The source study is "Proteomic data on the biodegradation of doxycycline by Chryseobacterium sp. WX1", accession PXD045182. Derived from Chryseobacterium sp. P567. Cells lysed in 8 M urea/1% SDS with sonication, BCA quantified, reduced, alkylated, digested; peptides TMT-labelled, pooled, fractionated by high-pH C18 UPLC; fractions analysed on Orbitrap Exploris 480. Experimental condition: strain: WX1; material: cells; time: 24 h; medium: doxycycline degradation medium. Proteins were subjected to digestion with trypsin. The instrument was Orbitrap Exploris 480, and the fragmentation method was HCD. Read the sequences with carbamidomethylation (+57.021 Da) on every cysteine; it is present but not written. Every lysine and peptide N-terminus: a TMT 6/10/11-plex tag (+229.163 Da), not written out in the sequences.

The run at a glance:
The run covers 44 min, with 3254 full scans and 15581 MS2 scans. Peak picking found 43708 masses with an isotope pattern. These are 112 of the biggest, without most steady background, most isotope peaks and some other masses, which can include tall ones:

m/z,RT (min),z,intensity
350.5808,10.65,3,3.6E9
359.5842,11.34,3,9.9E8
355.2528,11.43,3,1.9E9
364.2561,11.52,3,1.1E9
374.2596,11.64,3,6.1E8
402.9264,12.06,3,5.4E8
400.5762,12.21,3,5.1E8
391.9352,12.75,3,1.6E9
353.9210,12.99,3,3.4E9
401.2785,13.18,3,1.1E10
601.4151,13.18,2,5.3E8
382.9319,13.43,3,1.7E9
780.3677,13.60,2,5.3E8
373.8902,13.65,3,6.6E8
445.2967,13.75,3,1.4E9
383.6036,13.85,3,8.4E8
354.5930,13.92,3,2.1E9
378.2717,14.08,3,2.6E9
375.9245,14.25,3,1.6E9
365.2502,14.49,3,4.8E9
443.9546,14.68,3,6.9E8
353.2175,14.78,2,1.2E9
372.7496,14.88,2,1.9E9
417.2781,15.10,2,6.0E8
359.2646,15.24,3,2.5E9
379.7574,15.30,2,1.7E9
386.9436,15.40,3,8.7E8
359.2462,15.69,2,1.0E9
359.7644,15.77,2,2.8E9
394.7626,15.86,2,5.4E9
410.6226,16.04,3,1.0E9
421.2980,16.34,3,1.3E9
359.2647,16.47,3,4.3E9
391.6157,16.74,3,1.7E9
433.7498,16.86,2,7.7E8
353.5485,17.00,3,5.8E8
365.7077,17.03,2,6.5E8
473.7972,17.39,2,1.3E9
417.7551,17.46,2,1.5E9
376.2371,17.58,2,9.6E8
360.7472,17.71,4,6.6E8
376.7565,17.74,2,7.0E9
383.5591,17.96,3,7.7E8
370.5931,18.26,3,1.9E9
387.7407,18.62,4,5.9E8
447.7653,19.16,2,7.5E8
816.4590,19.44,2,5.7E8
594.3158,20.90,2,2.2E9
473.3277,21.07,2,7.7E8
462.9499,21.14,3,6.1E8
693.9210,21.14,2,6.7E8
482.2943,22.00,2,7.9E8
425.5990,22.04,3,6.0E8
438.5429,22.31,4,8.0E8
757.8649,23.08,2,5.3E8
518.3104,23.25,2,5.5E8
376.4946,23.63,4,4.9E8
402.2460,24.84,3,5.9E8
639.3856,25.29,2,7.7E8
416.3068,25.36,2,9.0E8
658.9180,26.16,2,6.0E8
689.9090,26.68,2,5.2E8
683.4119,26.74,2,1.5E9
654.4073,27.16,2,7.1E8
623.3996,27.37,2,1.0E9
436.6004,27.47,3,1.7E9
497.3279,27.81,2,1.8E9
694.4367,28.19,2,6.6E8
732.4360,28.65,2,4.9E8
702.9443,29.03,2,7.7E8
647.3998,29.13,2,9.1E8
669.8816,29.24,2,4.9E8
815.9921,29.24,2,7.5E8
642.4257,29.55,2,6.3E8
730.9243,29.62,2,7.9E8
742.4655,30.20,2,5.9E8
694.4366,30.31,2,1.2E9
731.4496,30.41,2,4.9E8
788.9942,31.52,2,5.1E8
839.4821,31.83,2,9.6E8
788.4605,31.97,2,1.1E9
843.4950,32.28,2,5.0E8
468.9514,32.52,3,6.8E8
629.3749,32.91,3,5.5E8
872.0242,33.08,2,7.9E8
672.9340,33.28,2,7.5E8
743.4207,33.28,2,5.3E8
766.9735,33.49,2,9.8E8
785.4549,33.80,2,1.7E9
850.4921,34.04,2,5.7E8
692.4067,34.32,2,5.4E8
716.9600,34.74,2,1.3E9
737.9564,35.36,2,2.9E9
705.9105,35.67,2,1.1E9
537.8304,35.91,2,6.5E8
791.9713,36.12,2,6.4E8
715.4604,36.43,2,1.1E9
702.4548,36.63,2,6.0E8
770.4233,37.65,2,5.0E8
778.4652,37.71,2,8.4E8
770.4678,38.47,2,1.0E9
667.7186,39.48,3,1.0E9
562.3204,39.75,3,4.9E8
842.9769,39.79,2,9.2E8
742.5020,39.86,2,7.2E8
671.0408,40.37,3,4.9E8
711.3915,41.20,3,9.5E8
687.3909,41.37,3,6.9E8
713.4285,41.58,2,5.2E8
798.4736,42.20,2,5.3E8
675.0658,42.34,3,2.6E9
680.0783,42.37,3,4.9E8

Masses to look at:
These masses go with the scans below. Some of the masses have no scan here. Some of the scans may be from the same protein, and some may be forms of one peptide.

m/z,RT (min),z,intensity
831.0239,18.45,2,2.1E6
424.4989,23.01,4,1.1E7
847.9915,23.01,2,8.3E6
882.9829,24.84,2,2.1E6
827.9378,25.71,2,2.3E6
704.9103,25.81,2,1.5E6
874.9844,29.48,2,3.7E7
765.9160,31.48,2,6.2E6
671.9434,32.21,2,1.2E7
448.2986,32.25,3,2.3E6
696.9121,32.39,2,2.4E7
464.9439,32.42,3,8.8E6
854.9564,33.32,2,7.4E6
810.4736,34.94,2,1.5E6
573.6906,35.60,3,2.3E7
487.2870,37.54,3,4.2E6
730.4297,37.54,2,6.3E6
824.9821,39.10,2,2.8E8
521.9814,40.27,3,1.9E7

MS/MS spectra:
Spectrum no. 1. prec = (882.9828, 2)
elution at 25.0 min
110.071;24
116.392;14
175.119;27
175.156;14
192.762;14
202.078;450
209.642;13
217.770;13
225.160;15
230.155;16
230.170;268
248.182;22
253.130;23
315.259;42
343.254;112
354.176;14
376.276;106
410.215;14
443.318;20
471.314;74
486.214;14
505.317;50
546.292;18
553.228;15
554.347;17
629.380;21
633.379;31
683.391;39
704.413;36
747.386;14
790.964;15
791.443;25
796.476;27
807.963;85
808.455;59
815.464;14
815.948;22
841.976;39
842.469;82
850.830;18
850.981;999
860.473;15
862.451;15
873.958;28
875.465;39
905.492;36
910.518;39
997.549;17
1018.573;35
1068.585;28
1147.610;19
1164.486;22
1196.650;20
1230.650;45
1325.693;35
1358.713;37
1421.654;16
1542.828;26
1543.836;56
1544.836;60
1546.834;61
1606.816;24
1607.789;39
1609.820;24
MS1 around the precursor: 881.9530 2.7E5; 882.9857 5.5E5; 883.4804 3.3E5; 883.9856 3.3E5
Suggested sequence: LQM(ox)ELNSAQEK
Estimated probability: 99%
Protein: ATP-dependent Clp protease ATP-binding subunit (EU348_18980, A0A411DS13, Chryseobacterium indologenes)
Assignments: [(230.170, "whole tag"), (315.259, "a1"), (343.254, "b1"), (376.276, "y1"), (443.318, "a2"), (471.314, "b2"), (505.317, "y2"), (554.347, "b3-CH4SO"), (633.379, "y3"), (683.391, "b4-CH4SO"), (704.413, "y4"), (747.386, "b4"), (791.443, "y5"), (796.476, "b5-CH4SO"), (842.469, "b5-H2O"), (850.981, "precursor-CH4SO 2+"), (860.473, "b5"), (905.492, "y6"), (910.518, "b6-CH4SO"), (997.549, "b7-CH4SO"), (1018.573, "y7"), (1068.585, "b8-CH4SO"), (1147.610, "y8"), (1196.650, "b9-CH4SO"), (1230.650, "y9-CH4SO"), (1325.693, "b10-CH4SO"), (1358.713, "y10-CH4SO")]

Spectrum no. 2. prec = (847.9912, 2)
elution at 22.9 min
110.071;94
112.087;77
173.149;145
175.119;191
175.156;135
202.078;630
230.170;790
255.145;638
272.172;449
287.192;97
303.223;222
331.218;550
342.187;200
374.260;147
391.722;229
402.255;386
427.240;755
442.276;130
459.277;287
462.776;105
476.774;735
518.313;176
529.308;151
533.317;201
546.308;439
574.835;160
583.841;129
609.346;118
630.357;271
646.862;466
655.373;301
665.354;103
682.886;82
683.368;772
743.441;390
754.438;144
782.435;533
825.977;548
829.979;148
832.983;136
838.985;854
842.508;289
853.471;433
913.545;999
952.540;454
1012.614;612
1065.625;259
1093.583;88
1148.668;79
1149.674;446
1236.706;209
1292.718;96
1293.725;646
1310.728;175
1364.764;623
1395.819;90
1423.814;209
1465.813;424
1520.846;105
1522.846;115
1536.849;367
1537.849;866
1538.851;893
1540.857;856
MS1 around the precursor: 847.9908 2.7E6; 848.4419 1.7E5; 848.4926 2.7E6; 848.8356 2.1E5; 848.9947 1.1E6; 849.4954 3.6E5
Suggested sequence: TAGSHVAVITSGIPR
Estimated probability: 99%
Protein: Malate dehydrogenase (EG352_09885, A0A1Z3W3L9, Chryseobacterium indologenes)
Assignments: [(110.071, "imm H"), (112.087, "imm R-NH3"), (175.119, "y1"), (230.170, "whole tag"), (255.145, "y2-NH3"), (272.172, "y2"), (303.223, "a1"), (331.218, "b1"), (374.260, "a2"), (402.255, "b2"), (427.240, "b7 2+"), (442.276, "y4"), (459.277, "b3"), (476.774, "b8 2+"), (518.313, "a4"), (529.308, "y5"), (533.317, "b9 2+"), (546.308, "b4"), (574.835, "b10-H2O 2+"), (583.841, "b10 2+"), (630.357, "y6"), (646.862, "b12-H2O 2+"), (655.373, "a5"), (665.354, "b5-H2O"), (682.886, "y14 2+"), (683.368, "b5"), (743.441, "y7"), (754.438, "a6"), (782.435, "b6"), (838.985, "precursor-H2O 2+"), (842.508, "y8"), (853.471, "b7"), (913.545, "y9"), (952.540, "b8"), (1012.614, "y10"), (1065.625, "b9"), (1148.668, "b10-H2O"), (1149.674, "y11"), (1236.706, "y12"), (1292.718, "b12-H2O"), (1293.725, "y13"), (1310.728, "b12"), (1364.764, "y14"), (1395.819, "a13"), (1423.814, "b13")]

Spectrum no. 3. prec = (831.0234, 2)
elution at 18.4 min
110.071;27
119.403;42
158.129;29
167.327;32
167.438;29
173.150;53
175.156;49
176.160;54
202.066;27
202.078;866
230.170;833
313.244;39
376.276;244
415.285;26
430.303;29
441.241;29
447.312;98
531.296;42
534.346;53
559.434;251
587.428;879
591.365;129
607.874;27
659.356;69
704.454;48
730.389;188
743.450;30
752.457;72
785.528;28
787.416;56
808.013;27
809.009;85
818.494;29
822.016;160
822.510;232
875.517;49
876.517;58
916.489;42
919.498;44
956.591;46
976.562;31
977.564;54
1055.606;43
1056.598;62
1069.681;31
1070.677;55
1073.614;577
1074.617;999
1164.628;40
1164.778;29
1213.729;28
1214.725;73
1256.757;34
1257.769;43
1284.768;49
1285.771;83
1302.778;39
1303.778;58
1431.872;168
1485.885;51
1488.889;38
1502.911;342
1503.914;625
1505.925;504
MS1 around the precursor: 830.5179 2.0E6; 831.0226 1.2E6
Suggested sequence: KPTGNLGSAK isolated at M+1
Estimated probability: 99%
Protein: ATP-dependent Clp protease ATP-binding subunit (EU348_18980, A0A411DS13, Chryseobacterium indologenes)
Assignments: [(230.170, "whole tag"), (376.276, "y1"), (447.312, "y2"), (534.346, "y3"), (559.434, "a1"), (587.428, "b1"), (591.365, "y4"), (704.454, "y5"), (785.528, "b3"), (818.494, "y6"), (822.016, "precursor-NH3 2+"), (822.510, "precursor-NH3 2+ iso1"), (875.517, "y7"), (876.517, "y7 iso1"), (956.591, "b5"), (976.562, "y8"), (977.564, "y8 iso1"), (1055.606, "y9-H2O"), (1056.598, "y9-NH3"), (1069.681, "b6"), (1070.677, "b6 iso1"), (1073.614, "y9"), (1074.617, "y9 iso1"), (1213.729, "b8"), (1214.725, "b8 iso1"), (1284.768, "b9"), (1285.771, "b9 iso1")]

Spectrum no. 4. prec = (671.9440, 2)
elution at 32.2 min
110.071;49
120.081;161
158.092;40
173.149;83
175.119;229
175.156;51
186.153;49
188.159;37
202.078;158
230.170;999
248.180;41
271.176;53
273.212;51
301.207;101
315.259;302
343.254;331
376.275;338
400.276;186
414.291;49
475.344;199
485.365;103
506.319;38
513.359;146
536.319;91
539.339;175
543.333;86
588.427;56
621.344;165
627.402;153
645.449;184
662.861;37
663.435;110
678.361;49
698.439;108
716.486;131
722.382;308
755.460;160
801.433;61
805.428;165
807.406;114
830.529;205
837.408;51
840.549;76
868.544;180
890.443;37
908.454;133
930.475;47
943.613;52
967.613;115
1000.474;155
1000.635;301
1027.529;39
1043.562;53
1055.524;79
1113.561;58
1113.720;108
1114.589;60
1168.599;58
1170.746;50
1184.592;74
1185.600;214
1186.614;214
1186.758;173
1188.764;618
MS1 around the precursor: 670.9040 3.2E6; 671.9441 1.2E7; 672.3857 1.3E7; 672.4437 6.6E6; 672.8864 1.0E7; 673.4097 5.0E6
Suggested sequence: IGINAGIVK
Estimated probability: 99%
Protein: Malate dehydrogenase (EG352_09885, A0A1Z3W3L9, Chryseobacterium indologenes)
Assignments: [(230.170, "whole tag"), (315.259, "a1"), (343.254, "b1"), (376.275, "y1"), (400.276, "b2"), (475.344, "y2"), (485.365, "a3"), (513.359, "b3"), (588.427, "y3"), (627.402, "b4"), (645.449, "y4"), (663.435, "precursor-NH3 2+"), (698.439, "b5"), (716.486, "y5"), (755.460, "b6"), (830.529, "y6"), (840.549, "a7"), (868.544, "b7"), (943.613, "y7"), (967.613, "b8"), (1000.635, "y8")]

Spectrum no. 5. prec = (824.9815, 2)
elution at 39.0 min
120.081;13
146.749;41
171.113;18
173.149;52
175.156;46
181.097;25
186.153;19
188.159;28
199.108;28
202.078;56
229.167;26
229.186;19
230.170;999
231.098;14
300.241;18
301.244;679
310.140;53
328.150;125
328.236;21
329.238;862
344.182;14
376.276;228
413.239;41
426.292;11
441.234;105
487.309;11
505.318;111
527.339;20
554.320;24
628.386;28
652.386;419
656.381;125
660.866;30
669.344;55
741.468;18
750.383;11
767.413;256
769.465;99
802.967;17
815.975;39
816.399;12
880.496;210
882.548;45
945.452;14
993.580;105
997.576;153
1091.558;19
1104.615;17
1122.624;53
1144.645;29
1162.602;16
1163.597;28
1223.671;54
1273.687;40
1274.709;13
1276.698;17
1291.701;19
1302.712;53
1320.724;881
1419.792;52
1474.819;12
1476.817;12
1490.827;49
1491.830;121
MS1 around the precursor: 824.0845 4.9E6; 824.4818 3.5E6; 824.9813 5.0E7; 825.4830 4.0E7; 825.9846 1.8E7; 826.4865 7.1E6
Suggested sequence: VPTEIIDFEK
Estimated probability: 99%
Protein: ATP-dependent Clp protease ATP-binding subunit (EU348_18980, A0A411DS13, Chryseobacterium indologenes)
Assignments: [(120.081, "imm F"), (171.113, "int(PT-CO)"), (181.097, "int(PT-H2O)"), (199.108, "int(PT)"), (230.170, "whole tag"), (231.098, "int(TE)"), (301.244, "a1"), (310.140, "int(PTE-H2O)"), (328.150, "int(PTE)"), (329.238, "b1"), (344.182, "int(TEI)"), (376.276, "y1"), (426.292, "b2"), (441.234, "int(PTEI)"), (487.309, "y2-H2O"), (505.318, "y2"), (527.339, "b3"), (554.320, "int(PTEII)"), (628.386, "a4"), (652.386, "y3"), (656.381, "b4"), (660.866, "y9 2+"), (669.344, "int(PTEIID)"), (741.468, "a5"), (750.383, "y4-NH3"), (767.413, "y4"), (769.465, "b5"), (815.975, "precursor-H2O 2+"), (880.496, "y5"), (882.548, "b6"), (993.580, "y6"), (997.576, "b7"), (1104.615, "y7-H2O"), (1122.624, "y7"), (1144.645, "b8"), (1223.671, "y8"), (1273.687, "b9"), (1302.712, "y9-H2O"), (1320.724, "y9")]

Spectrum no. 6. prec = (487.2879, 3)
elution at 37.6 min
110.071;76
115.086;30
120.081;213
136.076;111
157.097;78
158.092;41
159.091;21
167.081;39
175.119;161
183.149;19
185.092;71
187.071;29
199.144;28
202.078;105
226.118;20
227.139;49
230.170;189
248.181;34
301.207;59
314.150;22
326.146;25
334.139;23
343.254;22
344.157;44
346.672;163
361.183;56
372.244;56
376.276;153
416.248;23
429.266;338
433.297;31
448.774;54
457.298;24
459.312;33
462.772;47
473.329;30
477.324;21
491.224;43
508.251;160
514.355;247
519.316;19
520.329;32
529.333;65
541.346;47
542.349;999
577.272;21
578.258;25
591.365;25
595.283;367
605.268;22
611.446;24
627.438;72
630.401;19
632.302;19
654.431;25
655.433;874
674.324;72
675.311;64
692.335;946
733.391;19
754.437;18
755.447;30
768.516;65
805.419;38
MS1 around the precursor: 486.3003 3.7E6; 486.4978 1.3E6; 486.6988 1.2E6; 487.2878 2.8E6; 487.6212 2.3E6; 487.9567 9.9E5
Suggested sequence: AAGILIPSFGER
Estimated probability: 99%
Protein: LPS-assembly protein LptD (EU348_12510, A0A411DNL7, Chryseobacterium indologenes)
Assignments: [(120.081, "imm F"), (157.097, "int(PS-CO)"), (158.092, "y1-NH3"), (167.081, "int(PS-H2O)"), (175.119, "y1"), (185.092, "int(PS)"), (187.071, "int(GE)"), (230.170, "whole tag"), (301.207, "b1"), (334.139, "int(FGE)"), (344.157, "y3-NH3"), (346.672, "y6 2+"), (361.183, "y3"), (372.244, "b2"), (429.266, "b3"), (491.224, "y4-NH3"), (508.251, "y4"), (514.355, "a4"), (542.349, "b4"), (577.272, "y5-H2O"), (578.258, "y5-NH3"), (595.283, "y5"), (627.438, "a5"), (655.433, "b5"), (674.324, "y6-H2O"), (675.311, "y6-NH3"), (692.335, "y6"), (768.516, "b6"), (805.419, "y7")]

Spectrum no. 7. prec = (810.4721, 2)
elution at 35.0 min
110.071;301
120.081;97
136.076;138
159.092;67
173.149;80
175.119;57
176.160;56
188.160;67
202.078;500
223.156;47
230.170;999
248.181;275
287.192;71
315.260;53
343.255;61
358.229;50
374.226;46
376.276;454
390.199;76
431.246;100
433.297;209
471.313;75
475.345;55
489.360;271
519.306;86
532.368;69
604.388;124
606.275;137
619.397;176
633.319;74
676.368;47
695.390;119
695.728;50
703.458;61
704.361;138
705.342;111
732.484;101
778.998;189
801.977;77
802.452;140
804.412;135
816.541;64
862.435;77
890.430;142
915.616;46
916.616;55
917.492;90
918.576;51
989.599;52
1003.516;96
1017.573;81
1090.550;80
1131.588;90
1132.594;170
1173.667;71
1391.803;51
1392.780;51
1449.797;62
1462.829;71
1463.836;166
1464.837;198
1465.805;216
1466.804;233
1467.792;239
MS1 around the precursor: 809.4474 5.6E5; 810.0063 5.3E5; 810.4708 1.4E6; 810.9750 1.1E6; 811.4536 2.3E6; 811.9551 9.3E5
Suggested sequence: CSEVVLVDIK
Estimated probability: 99%
Protein: Malate dehydrogenase (EG352_09885, A0A1Z3W3L9, Chryseobacterium indologenes)
Assignments: [(230.170, "whole tag"), (376.276, "y1"), (390.199, "b1"), (489.360, "y2"), (604.388, "y3"), (606.275, "b3"), (703.458, "y4"), (705.342, "b4"), (804.412, "b5"), (816.541, "y5"), (915.616, "y6"), (917.492, "b6"), (1131.588, "b8")]

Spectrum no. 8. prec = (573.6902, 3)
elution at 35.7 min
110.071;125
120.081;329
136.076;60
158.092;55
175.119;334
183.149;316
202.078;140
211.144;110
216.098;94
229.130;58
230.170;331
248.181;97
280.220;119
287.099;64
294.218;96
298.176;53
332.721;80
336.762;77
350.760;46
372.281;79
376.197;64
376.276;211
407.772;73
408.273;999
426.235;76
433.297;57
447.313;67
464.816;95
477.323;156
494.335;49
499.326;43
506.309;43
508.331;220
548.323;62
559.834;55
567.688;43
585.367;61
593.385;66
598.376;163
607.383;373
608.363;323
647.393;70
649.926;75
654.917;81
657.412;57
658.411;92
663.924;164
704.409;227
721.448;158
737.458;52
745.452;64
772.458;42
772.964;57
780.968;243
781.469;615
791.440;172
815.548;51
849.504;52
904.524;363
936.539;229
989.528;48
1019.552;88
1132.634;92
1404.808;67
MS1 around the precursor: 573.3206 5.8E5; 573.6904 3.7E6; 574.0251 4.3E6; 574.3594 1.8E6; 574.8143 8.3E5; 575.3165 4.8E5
Suggested sequence: KLDISPTIFAR
Estimated probability: 99%
Protein: YokE-like PH domain-containing protein (EU348_15935, A0A411DQD7, Chryseobacterium indologenes)
Assignments: [(120.081, "imm F"), (158.092, "y1-NH3"), (175.119, "y1"), (229.130, "y2-NH3"), (230.170, "whole tag"), (294.218, "b1 2+"), (298.176, "int(ISP)"), (350.760, "b2 2+"), (376.197, "y3-NH3"), (408.273, "b3 2+"), (464.816, "b4 2+"), (499.326, "b5-H2O 2+"), (506.309, "y4"), (508.331, "b5 2+"), (567.688, "precursor-H2O 3+"), (598.376, "b7-H2O 2+"), (607.383, "b7 2+"), (654.917, "b8-H2O 2+"), (663.924, "b8 2+"), (704.409, "y6"), (737.458, "b9 2+"), (791.440, "y7"), (904.524, "y8"), (1019.552, "y9"), (1132.634, "y10")]

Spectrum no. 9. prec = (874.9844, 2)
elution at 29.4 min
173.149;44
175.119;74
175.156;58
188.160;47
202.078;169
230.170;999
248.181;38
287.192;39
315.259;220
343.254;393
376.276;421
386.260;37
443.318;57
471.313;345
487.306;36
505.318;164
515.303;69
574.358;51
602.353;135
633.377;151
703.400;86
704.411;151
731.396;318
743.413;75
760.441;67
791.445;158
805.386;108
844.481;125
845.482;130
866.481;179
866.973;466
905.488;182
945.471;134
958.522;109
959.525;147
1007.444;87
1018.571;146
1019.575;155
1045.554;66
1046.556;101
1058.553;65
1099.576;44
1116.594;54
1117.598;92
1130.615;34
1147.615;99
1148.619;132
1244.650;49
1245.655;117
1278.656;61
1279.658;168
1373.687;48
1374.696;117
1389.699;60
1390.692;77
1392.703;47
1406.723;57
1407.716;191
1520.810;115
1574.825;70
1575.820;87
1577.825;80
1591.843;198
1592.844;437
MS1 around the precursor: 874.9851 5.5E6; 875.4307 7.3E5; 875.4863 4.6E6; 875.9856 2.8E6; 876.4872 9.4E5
Against scan 1, the neutral mass is about 16.00 Da lighter. Recurring here: that scan's y1, y2, y3, y4, y5, y6, y7 and y8. Shifted by that mass: that scan's b4 to 731.396, b5 to 844.481.
Suggested sequence: LQMELNSAQEK
Estimated probability: 99%
Protein: ATP-dependent Clp protease ATP-binding subunit (EU348_18980, A0A411DS13, Chryseobacterium indologenes)
Assignments: [(230.170, "whole tag"), (315.259, "a1"), (343.254, "b1"), (376.276, "y1"), (443.318, "a2"), (471.313, "b2"), (487.306, "y2-H2O"), (505.318, "y2"), (574.358, "a3"), (602.353, "b3"), (633.377, "y3"), (703.400, "a4"), (704.411, "y4"), (731.396, "b4"), (791.445, "y5"), (844.481, "b5"), (845.482, "b5 iso1"), (905.488, "y6"), (958.522, "b6"), (1018.571, "y7"), (1019.575, "y7 iso1"), (1045.554, "b7"), (1116.594, "b8"), (1147.615, "y8"), (1148.619, "y8 iso1"), (1244.650, "b9"), (1278.656, "y9"), (1373.687, "b10"), (1389.699, "y10-NH3"), (1390.692, "y10-NH3 iso1"), (1406.723, "y10")]

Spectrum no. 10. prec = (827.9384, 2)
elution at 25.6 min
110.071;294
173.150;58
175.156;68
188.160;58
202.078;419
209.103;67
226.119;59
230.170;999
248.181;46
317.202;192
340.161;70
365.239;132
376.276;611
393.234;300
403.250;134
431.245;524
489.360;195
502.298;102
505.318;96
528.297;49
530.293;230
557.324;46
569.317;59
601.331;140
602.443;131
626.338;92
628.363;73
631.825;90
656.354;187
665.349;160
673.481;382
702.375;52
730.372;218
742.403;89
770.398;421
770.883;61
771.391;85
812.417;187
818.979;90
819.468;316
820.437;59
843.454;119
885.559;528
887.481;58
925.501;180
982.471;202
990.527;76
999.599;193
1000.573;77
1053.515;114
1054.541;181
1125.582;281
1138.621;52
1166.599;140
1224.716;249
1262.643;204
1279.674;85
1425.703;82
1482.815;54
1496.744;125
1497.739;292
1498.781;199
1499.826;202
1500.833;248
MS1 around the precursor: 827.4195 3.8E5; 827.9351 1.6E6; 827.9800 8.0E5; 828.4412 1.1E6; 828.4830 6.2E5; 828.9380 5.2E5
Suggested sequence: YHAELFCEK
Estimated probability: 99%
Protein: YokE-like PH domain-containing protein (EU348_15935, A0A411DQD7, Chryseobacterium indologenes)
Assignments: [(110.071, "imm H"), (230.170, "whole tag"), (365.239, "a1"), (376.276, "y1"), (393.234, "b1"), (502.298, "a2"), (505.318, "y2"), (530.293, "b2"), (601.331, "b3"), (631.825, "y8 2+"), (665.349, "y3"), (702.375, "a4"), (730.372, "b4"), (812.417, "y4"), (843.454, "b5"), (925.501, "y5"), (990.527, "b6"), (1054.541, "y6"), (1125.582, "y7"), (1262.643, "y8")]

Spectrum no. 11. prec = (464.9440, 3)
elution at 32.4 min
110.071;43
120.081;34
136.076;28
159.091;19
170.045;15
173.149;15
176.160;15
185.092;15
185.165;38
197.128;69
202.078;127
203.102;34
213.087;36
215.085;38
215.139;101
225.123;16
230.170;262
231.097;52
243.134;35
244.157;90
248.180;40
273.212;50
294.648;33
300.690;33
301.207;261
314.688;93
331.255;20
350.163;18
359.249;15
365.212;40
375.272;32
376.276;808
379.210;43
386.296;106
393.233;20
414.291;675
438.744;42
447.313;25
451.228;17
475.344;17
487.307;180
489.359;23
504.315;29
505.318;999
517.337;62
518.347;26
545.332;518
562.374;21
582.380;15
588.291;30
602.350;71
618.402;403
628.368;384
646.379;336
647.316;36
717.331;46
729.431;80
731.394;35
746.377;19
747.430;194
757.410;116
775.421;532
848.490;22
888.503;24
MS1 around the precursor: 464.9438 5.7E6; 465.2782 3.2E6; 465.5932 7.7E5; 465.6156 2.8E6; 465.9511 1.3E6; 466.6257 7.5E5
Suggested sequence: AIMTELEK
Estimated probability: 99%
Protein: ATP-dependent Clp protease ATP-binding subunit (EU348_18980, A0A411DS13, Chryseobacterium indologenes)
Assignments: [(203.102, "int(TE-CO)"), (213.087, "int(TE-H2O)"), (215.139, "int(EL-CO)"), (225.123, "int(EL-H2O)"), (230.170, "whole tag"), (231.097, "int(TE)"), (243.134, "int(EL)"), (244.157, "y2-H2O 2+"), (273.212, "a1"), (301.207, "b1"), (359.249, "y1-NH3"), (376.276, "y1"), (386.296, "a2"), (414.291, "b2"), (487.307, "y2-H2O"), (505.318, "y2"), (517.337, "a3"), (545.332, "b3"), (618.402, "y3"), (628.368, "b4-H2O"), (646.379, "b4"), (729.431, "y4-H2O"), (747.430, "a5"), (757.410, "b5-H2O"), (775.421, "b5"), (848.490, "y5"), (888.503, "b6")]

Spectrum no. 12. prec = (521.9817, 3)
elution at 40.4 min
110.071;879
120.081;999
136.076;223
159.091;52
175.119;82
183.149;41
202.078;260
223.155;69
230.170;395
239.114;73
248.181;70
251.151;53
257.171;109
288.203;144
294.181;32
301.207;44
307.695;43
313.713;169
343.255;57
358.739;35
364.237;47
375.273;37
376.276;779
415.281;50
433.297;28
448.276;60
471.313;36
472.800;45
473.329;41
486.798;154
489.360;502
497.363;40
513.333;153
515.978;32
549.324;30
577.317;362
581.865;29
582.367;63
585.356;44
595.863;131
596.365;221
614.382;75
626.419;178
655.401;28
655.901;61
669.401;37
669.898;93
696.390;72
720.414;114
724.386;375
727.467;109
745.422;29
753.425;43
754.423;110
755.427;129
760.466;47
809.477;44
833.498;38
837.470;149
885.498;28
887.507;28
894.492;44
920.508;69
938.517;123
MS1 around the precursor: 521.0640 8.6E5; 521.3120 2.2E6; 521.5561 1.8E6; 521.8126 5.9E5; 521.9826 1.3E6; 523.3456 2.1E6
Suggested sequence: AFEFLTHLK
Estimated probability: 99%
Protein: DUF2461 domain-containing protein (EU348_01245, A0A411DHN0, Chryseobacterium indologenes)
Assignments: [(110.071, "imm H"), (120.081, "imm F"), (223.155, "int(HL-CO)"), (230.170, "whole tag"), (239.114, "int(TH)"), (251.151, "int(HL)"), (301.207, "b1"), (313.713, "y3 2+"), (364.237, "y4 2+"), (376.276, "y1"), (448.276, "b2"), (489.360, "y2"), (515.978, "precursor-H2O 3+"), (549.324, "a3"), (577.317, "b3"), (626.419, "y3"), (696.390, "a4"), (724.386, "b4"), (727.467, "y4"), (809.477, "a5"), (837.470, "b5"), (920.508, "b6-H2O"), (938.517, "b6")]

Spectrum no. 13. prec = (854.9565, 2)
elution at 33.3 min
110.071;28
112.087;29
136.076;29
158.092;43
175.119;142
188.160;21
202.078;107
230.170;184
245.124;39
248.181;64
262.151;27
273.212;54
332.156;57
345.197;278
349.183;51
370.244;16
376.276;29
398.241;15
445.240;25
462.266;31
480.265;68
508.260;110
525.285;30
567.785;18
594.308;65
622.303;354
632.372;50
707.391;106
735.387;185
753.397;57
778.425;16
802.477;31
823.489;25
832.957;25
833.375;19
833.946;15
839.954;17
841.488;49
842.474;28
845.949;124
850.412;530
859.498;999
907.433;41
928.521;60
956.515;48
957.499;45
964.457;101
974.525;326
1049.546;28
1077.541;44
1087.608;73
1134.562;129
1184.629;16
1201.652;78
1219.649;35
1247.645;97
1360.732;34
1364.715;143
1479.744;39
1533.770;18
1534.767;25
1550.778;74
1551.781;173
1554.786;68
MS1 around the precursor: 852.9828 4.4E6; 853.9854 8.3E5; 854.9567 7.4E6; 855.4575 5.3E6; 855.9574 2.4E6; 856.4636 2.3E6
Suggested sequence: N(deam)YNIN(deam)GGIGLISSR
Estimated probability: 99%
Protein: a variant or close relative of TonB-dependent receptor (EU348_07005, A0A411DKP0, Chryseobacterium indologenes)
Assignments: [(112.087, "imm R-NH3"), (136.076, "imm Y"), (158.092, "y1-NH3"), (175.119, "y1"), (230.170, "whole tag"), (245.124, "y2-NH3"), (262.151, "y2"), (332.156, "y3-NH3"), (345.197, "b1"), (349.183, "y3"), (445.240, "y4-NH3"), (462.266, "y4"), (480.265, "a2"), (508.260, "b2"), (594.308, "a3"), (622.303, "b3"), (632.372, "y6"), (707.391, "a4"), (735.387, "b4"), (802.477, "y8"), (841.488, "y9-H2O"), (842.474, "y9-NH3"), (845.949, "precursor-H2O 2+"), (850.412, "b5"), (859.498, "y9"), (907.433, "b6"), (956.515, "y10-H2O"), (957.499, "y10-NH3"), (964.457, "b7"), (974.525, "y10"), (1049.546, "a8"), (1077.541, "b8"), (1087.608, "y11"), (1134.562, "b9"), (1184.629, "y12-NH3"), (1201.652, "y12"), (1219.649, "a10"), (1247.645, "b10"), (1360.732, "b11"), (1364.715, "y13")]

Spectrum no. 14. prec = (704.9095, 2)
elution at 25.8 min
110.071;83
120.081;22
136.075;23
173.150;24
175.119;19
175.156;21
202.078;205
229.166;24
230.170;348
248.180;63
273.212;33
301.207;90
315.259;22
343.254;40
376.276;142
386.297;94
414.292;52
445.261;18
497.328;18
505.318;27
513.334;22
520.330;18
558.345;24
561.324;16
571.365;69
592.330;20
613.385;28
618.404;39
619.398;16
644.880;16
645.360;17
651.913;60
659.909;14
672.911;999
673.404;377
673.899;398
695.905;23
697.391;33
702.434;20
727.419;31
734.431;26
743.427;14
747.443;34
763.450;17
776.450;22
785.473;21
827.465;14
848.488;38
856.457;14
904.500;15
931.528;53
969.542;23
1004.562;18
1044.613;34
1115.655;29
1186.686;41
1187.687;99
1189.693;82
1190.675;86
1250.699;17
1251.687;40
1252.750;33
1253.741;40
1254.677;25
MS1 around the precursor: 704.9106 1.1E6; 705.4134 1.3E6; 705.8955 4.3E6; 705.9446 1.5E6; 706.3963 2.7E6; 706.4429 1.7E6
Relative to scan 11, the neutral mass is about 15.99 Da heavier. The peaks in common include scan 11's b1, b2, y1, y2, y3 and y5. Shifted by that mass: that scan's b3 to 561.324, b6 to 904.500.
Suggested sequence: AIM(ox)TELEK
Estimated probability: 90%
Protein: ATP-dependent Clp protease ATP-binding subunit (EU348_18980, A0A411DS13, Chryseobacterium indologenes)
Assignments: [(230.170, "whole tag"), (273.212, "a1"), (301.207, "b1"), (376.276, "y1"), (386.297, "a2"), (414.292, "b2"), (497.328, "b3-CH4SO"), (505.318, "y2"), (561.324, "b3"), (618.404, "y3"), (672.911, "precursor-CH4SO 2+"), (695.905, "precursor-H2O 2+"), (727.419, "b5-CH4SO"), (747.443, "y4"), (848.488, "y5"), (904.500, "b6"), (931.528, "y6-CH4SO"), (969.542, "b7-CH4SO"), (1044.613, "y7-CH4SO")]

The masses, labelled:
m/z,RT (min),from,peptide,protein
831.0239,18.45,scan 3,KPTGNLGSAK isolated at M+1,ATP-dependent Clp protease ATP-binding subunit (A0A411DS13)
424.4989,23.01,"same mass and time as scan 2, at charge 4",TAGSHVAVITSGIPR,Malate dehydrogenase (A0A1Z3W3L9)
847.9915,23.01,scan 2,TAGSHVAVITSGIPR,Malate dehydrogenase (A0A1Z3W3L9)
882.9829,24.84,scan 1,LQM(ox)ELNSAQEK,ATP-dependent Clp protease ATP-binding subunit (A0A411DS13)
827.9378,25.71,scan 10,YHAELFCEK,YokE-like PH domain-containing protein (A0A411DQD7)
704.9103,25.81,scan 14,AIM(ox)TELEK,ATP-dependent Clp protease ATP-binding subunit (A0A411DS13)
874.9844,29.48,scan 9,LQMELNSAQEK,ATP-dependent Clp protease ATP-binding subunit (A0A411DS13)
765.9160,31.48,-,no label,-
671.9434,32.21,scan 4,IGINAGIVK,Malate dehydrogenase (A0A1Z3W3L9)
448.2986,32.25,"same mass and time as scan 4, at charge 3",IGINAGIVK,Malate dehydrogenase (A0A1Z3W3L9)
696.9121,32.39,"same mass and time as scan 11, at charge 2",AIMTELEK,ATP-dependent Clp protease ATP-binding subunit (A0A411DS13)
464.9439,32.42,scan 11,AIMTELEK,ATP-dependent Clp protease ATP-binding subunit (A0A411DS13)
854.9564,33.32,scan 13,N(deam)YNIN(deam)GGIGLISSR,a variant or close relative of TonB-dependent receptor (A0A411DKP0)
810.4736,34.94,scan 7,CSEVVLVDIK,Malate dehydrogenase (A0A1Z3W3L9)
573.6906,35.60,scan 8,KLDISPTIFAR,YokE-like PH domain-containing protein (A0A411DQD7)
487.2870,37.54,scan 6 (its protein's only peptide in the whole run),AAGILIPSFGER,LPS-assembly protein LptD (A0A411DNL7) (rests on one peptide)
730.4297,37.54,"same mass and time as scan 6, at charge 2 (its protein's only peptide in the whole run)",AAGILIPSFGER,LPS-assembly protein LptD (A0A411DNL7) (rests on one peptide)
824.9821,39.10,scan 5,VPTEIIDFEK,ATP-dependent Clp protease ATP-binding subunit (A0A411DS13)
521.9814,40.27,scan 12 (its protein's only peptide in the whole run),AFEFLTHLK,DUF2461 domain-containing protein (A0A411DHN0) (rests on one peptide)

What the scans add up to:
- Scans 1, 3, 5, 9, 11 and 14: 4 peptides of ATP-dependent Clp protease ATP-binding subunit (EU348_18980, A0A411DS13, Chryseobacterium indologenes). These scans cover residues 170-179, 285-292, 431-440 and 471-481 of its 844 residues.
- Scans 2, 4 and 7: 3 peptides of Malate dehydrogenase (EG352_09885, A0A1Z3W3L9, Chryseobacterium indologenes). These scans cover residues 25-34, 68-82 and 92-100 of its 308 residues.
- Scans 8 and 10: 2 peptides of YokE-like PH domain-containing protein (EU348_15935, A0A411DQD7, Chryseobacterium indologenes). These scans cover residues 16-26 and 118-126 of its 178 residues.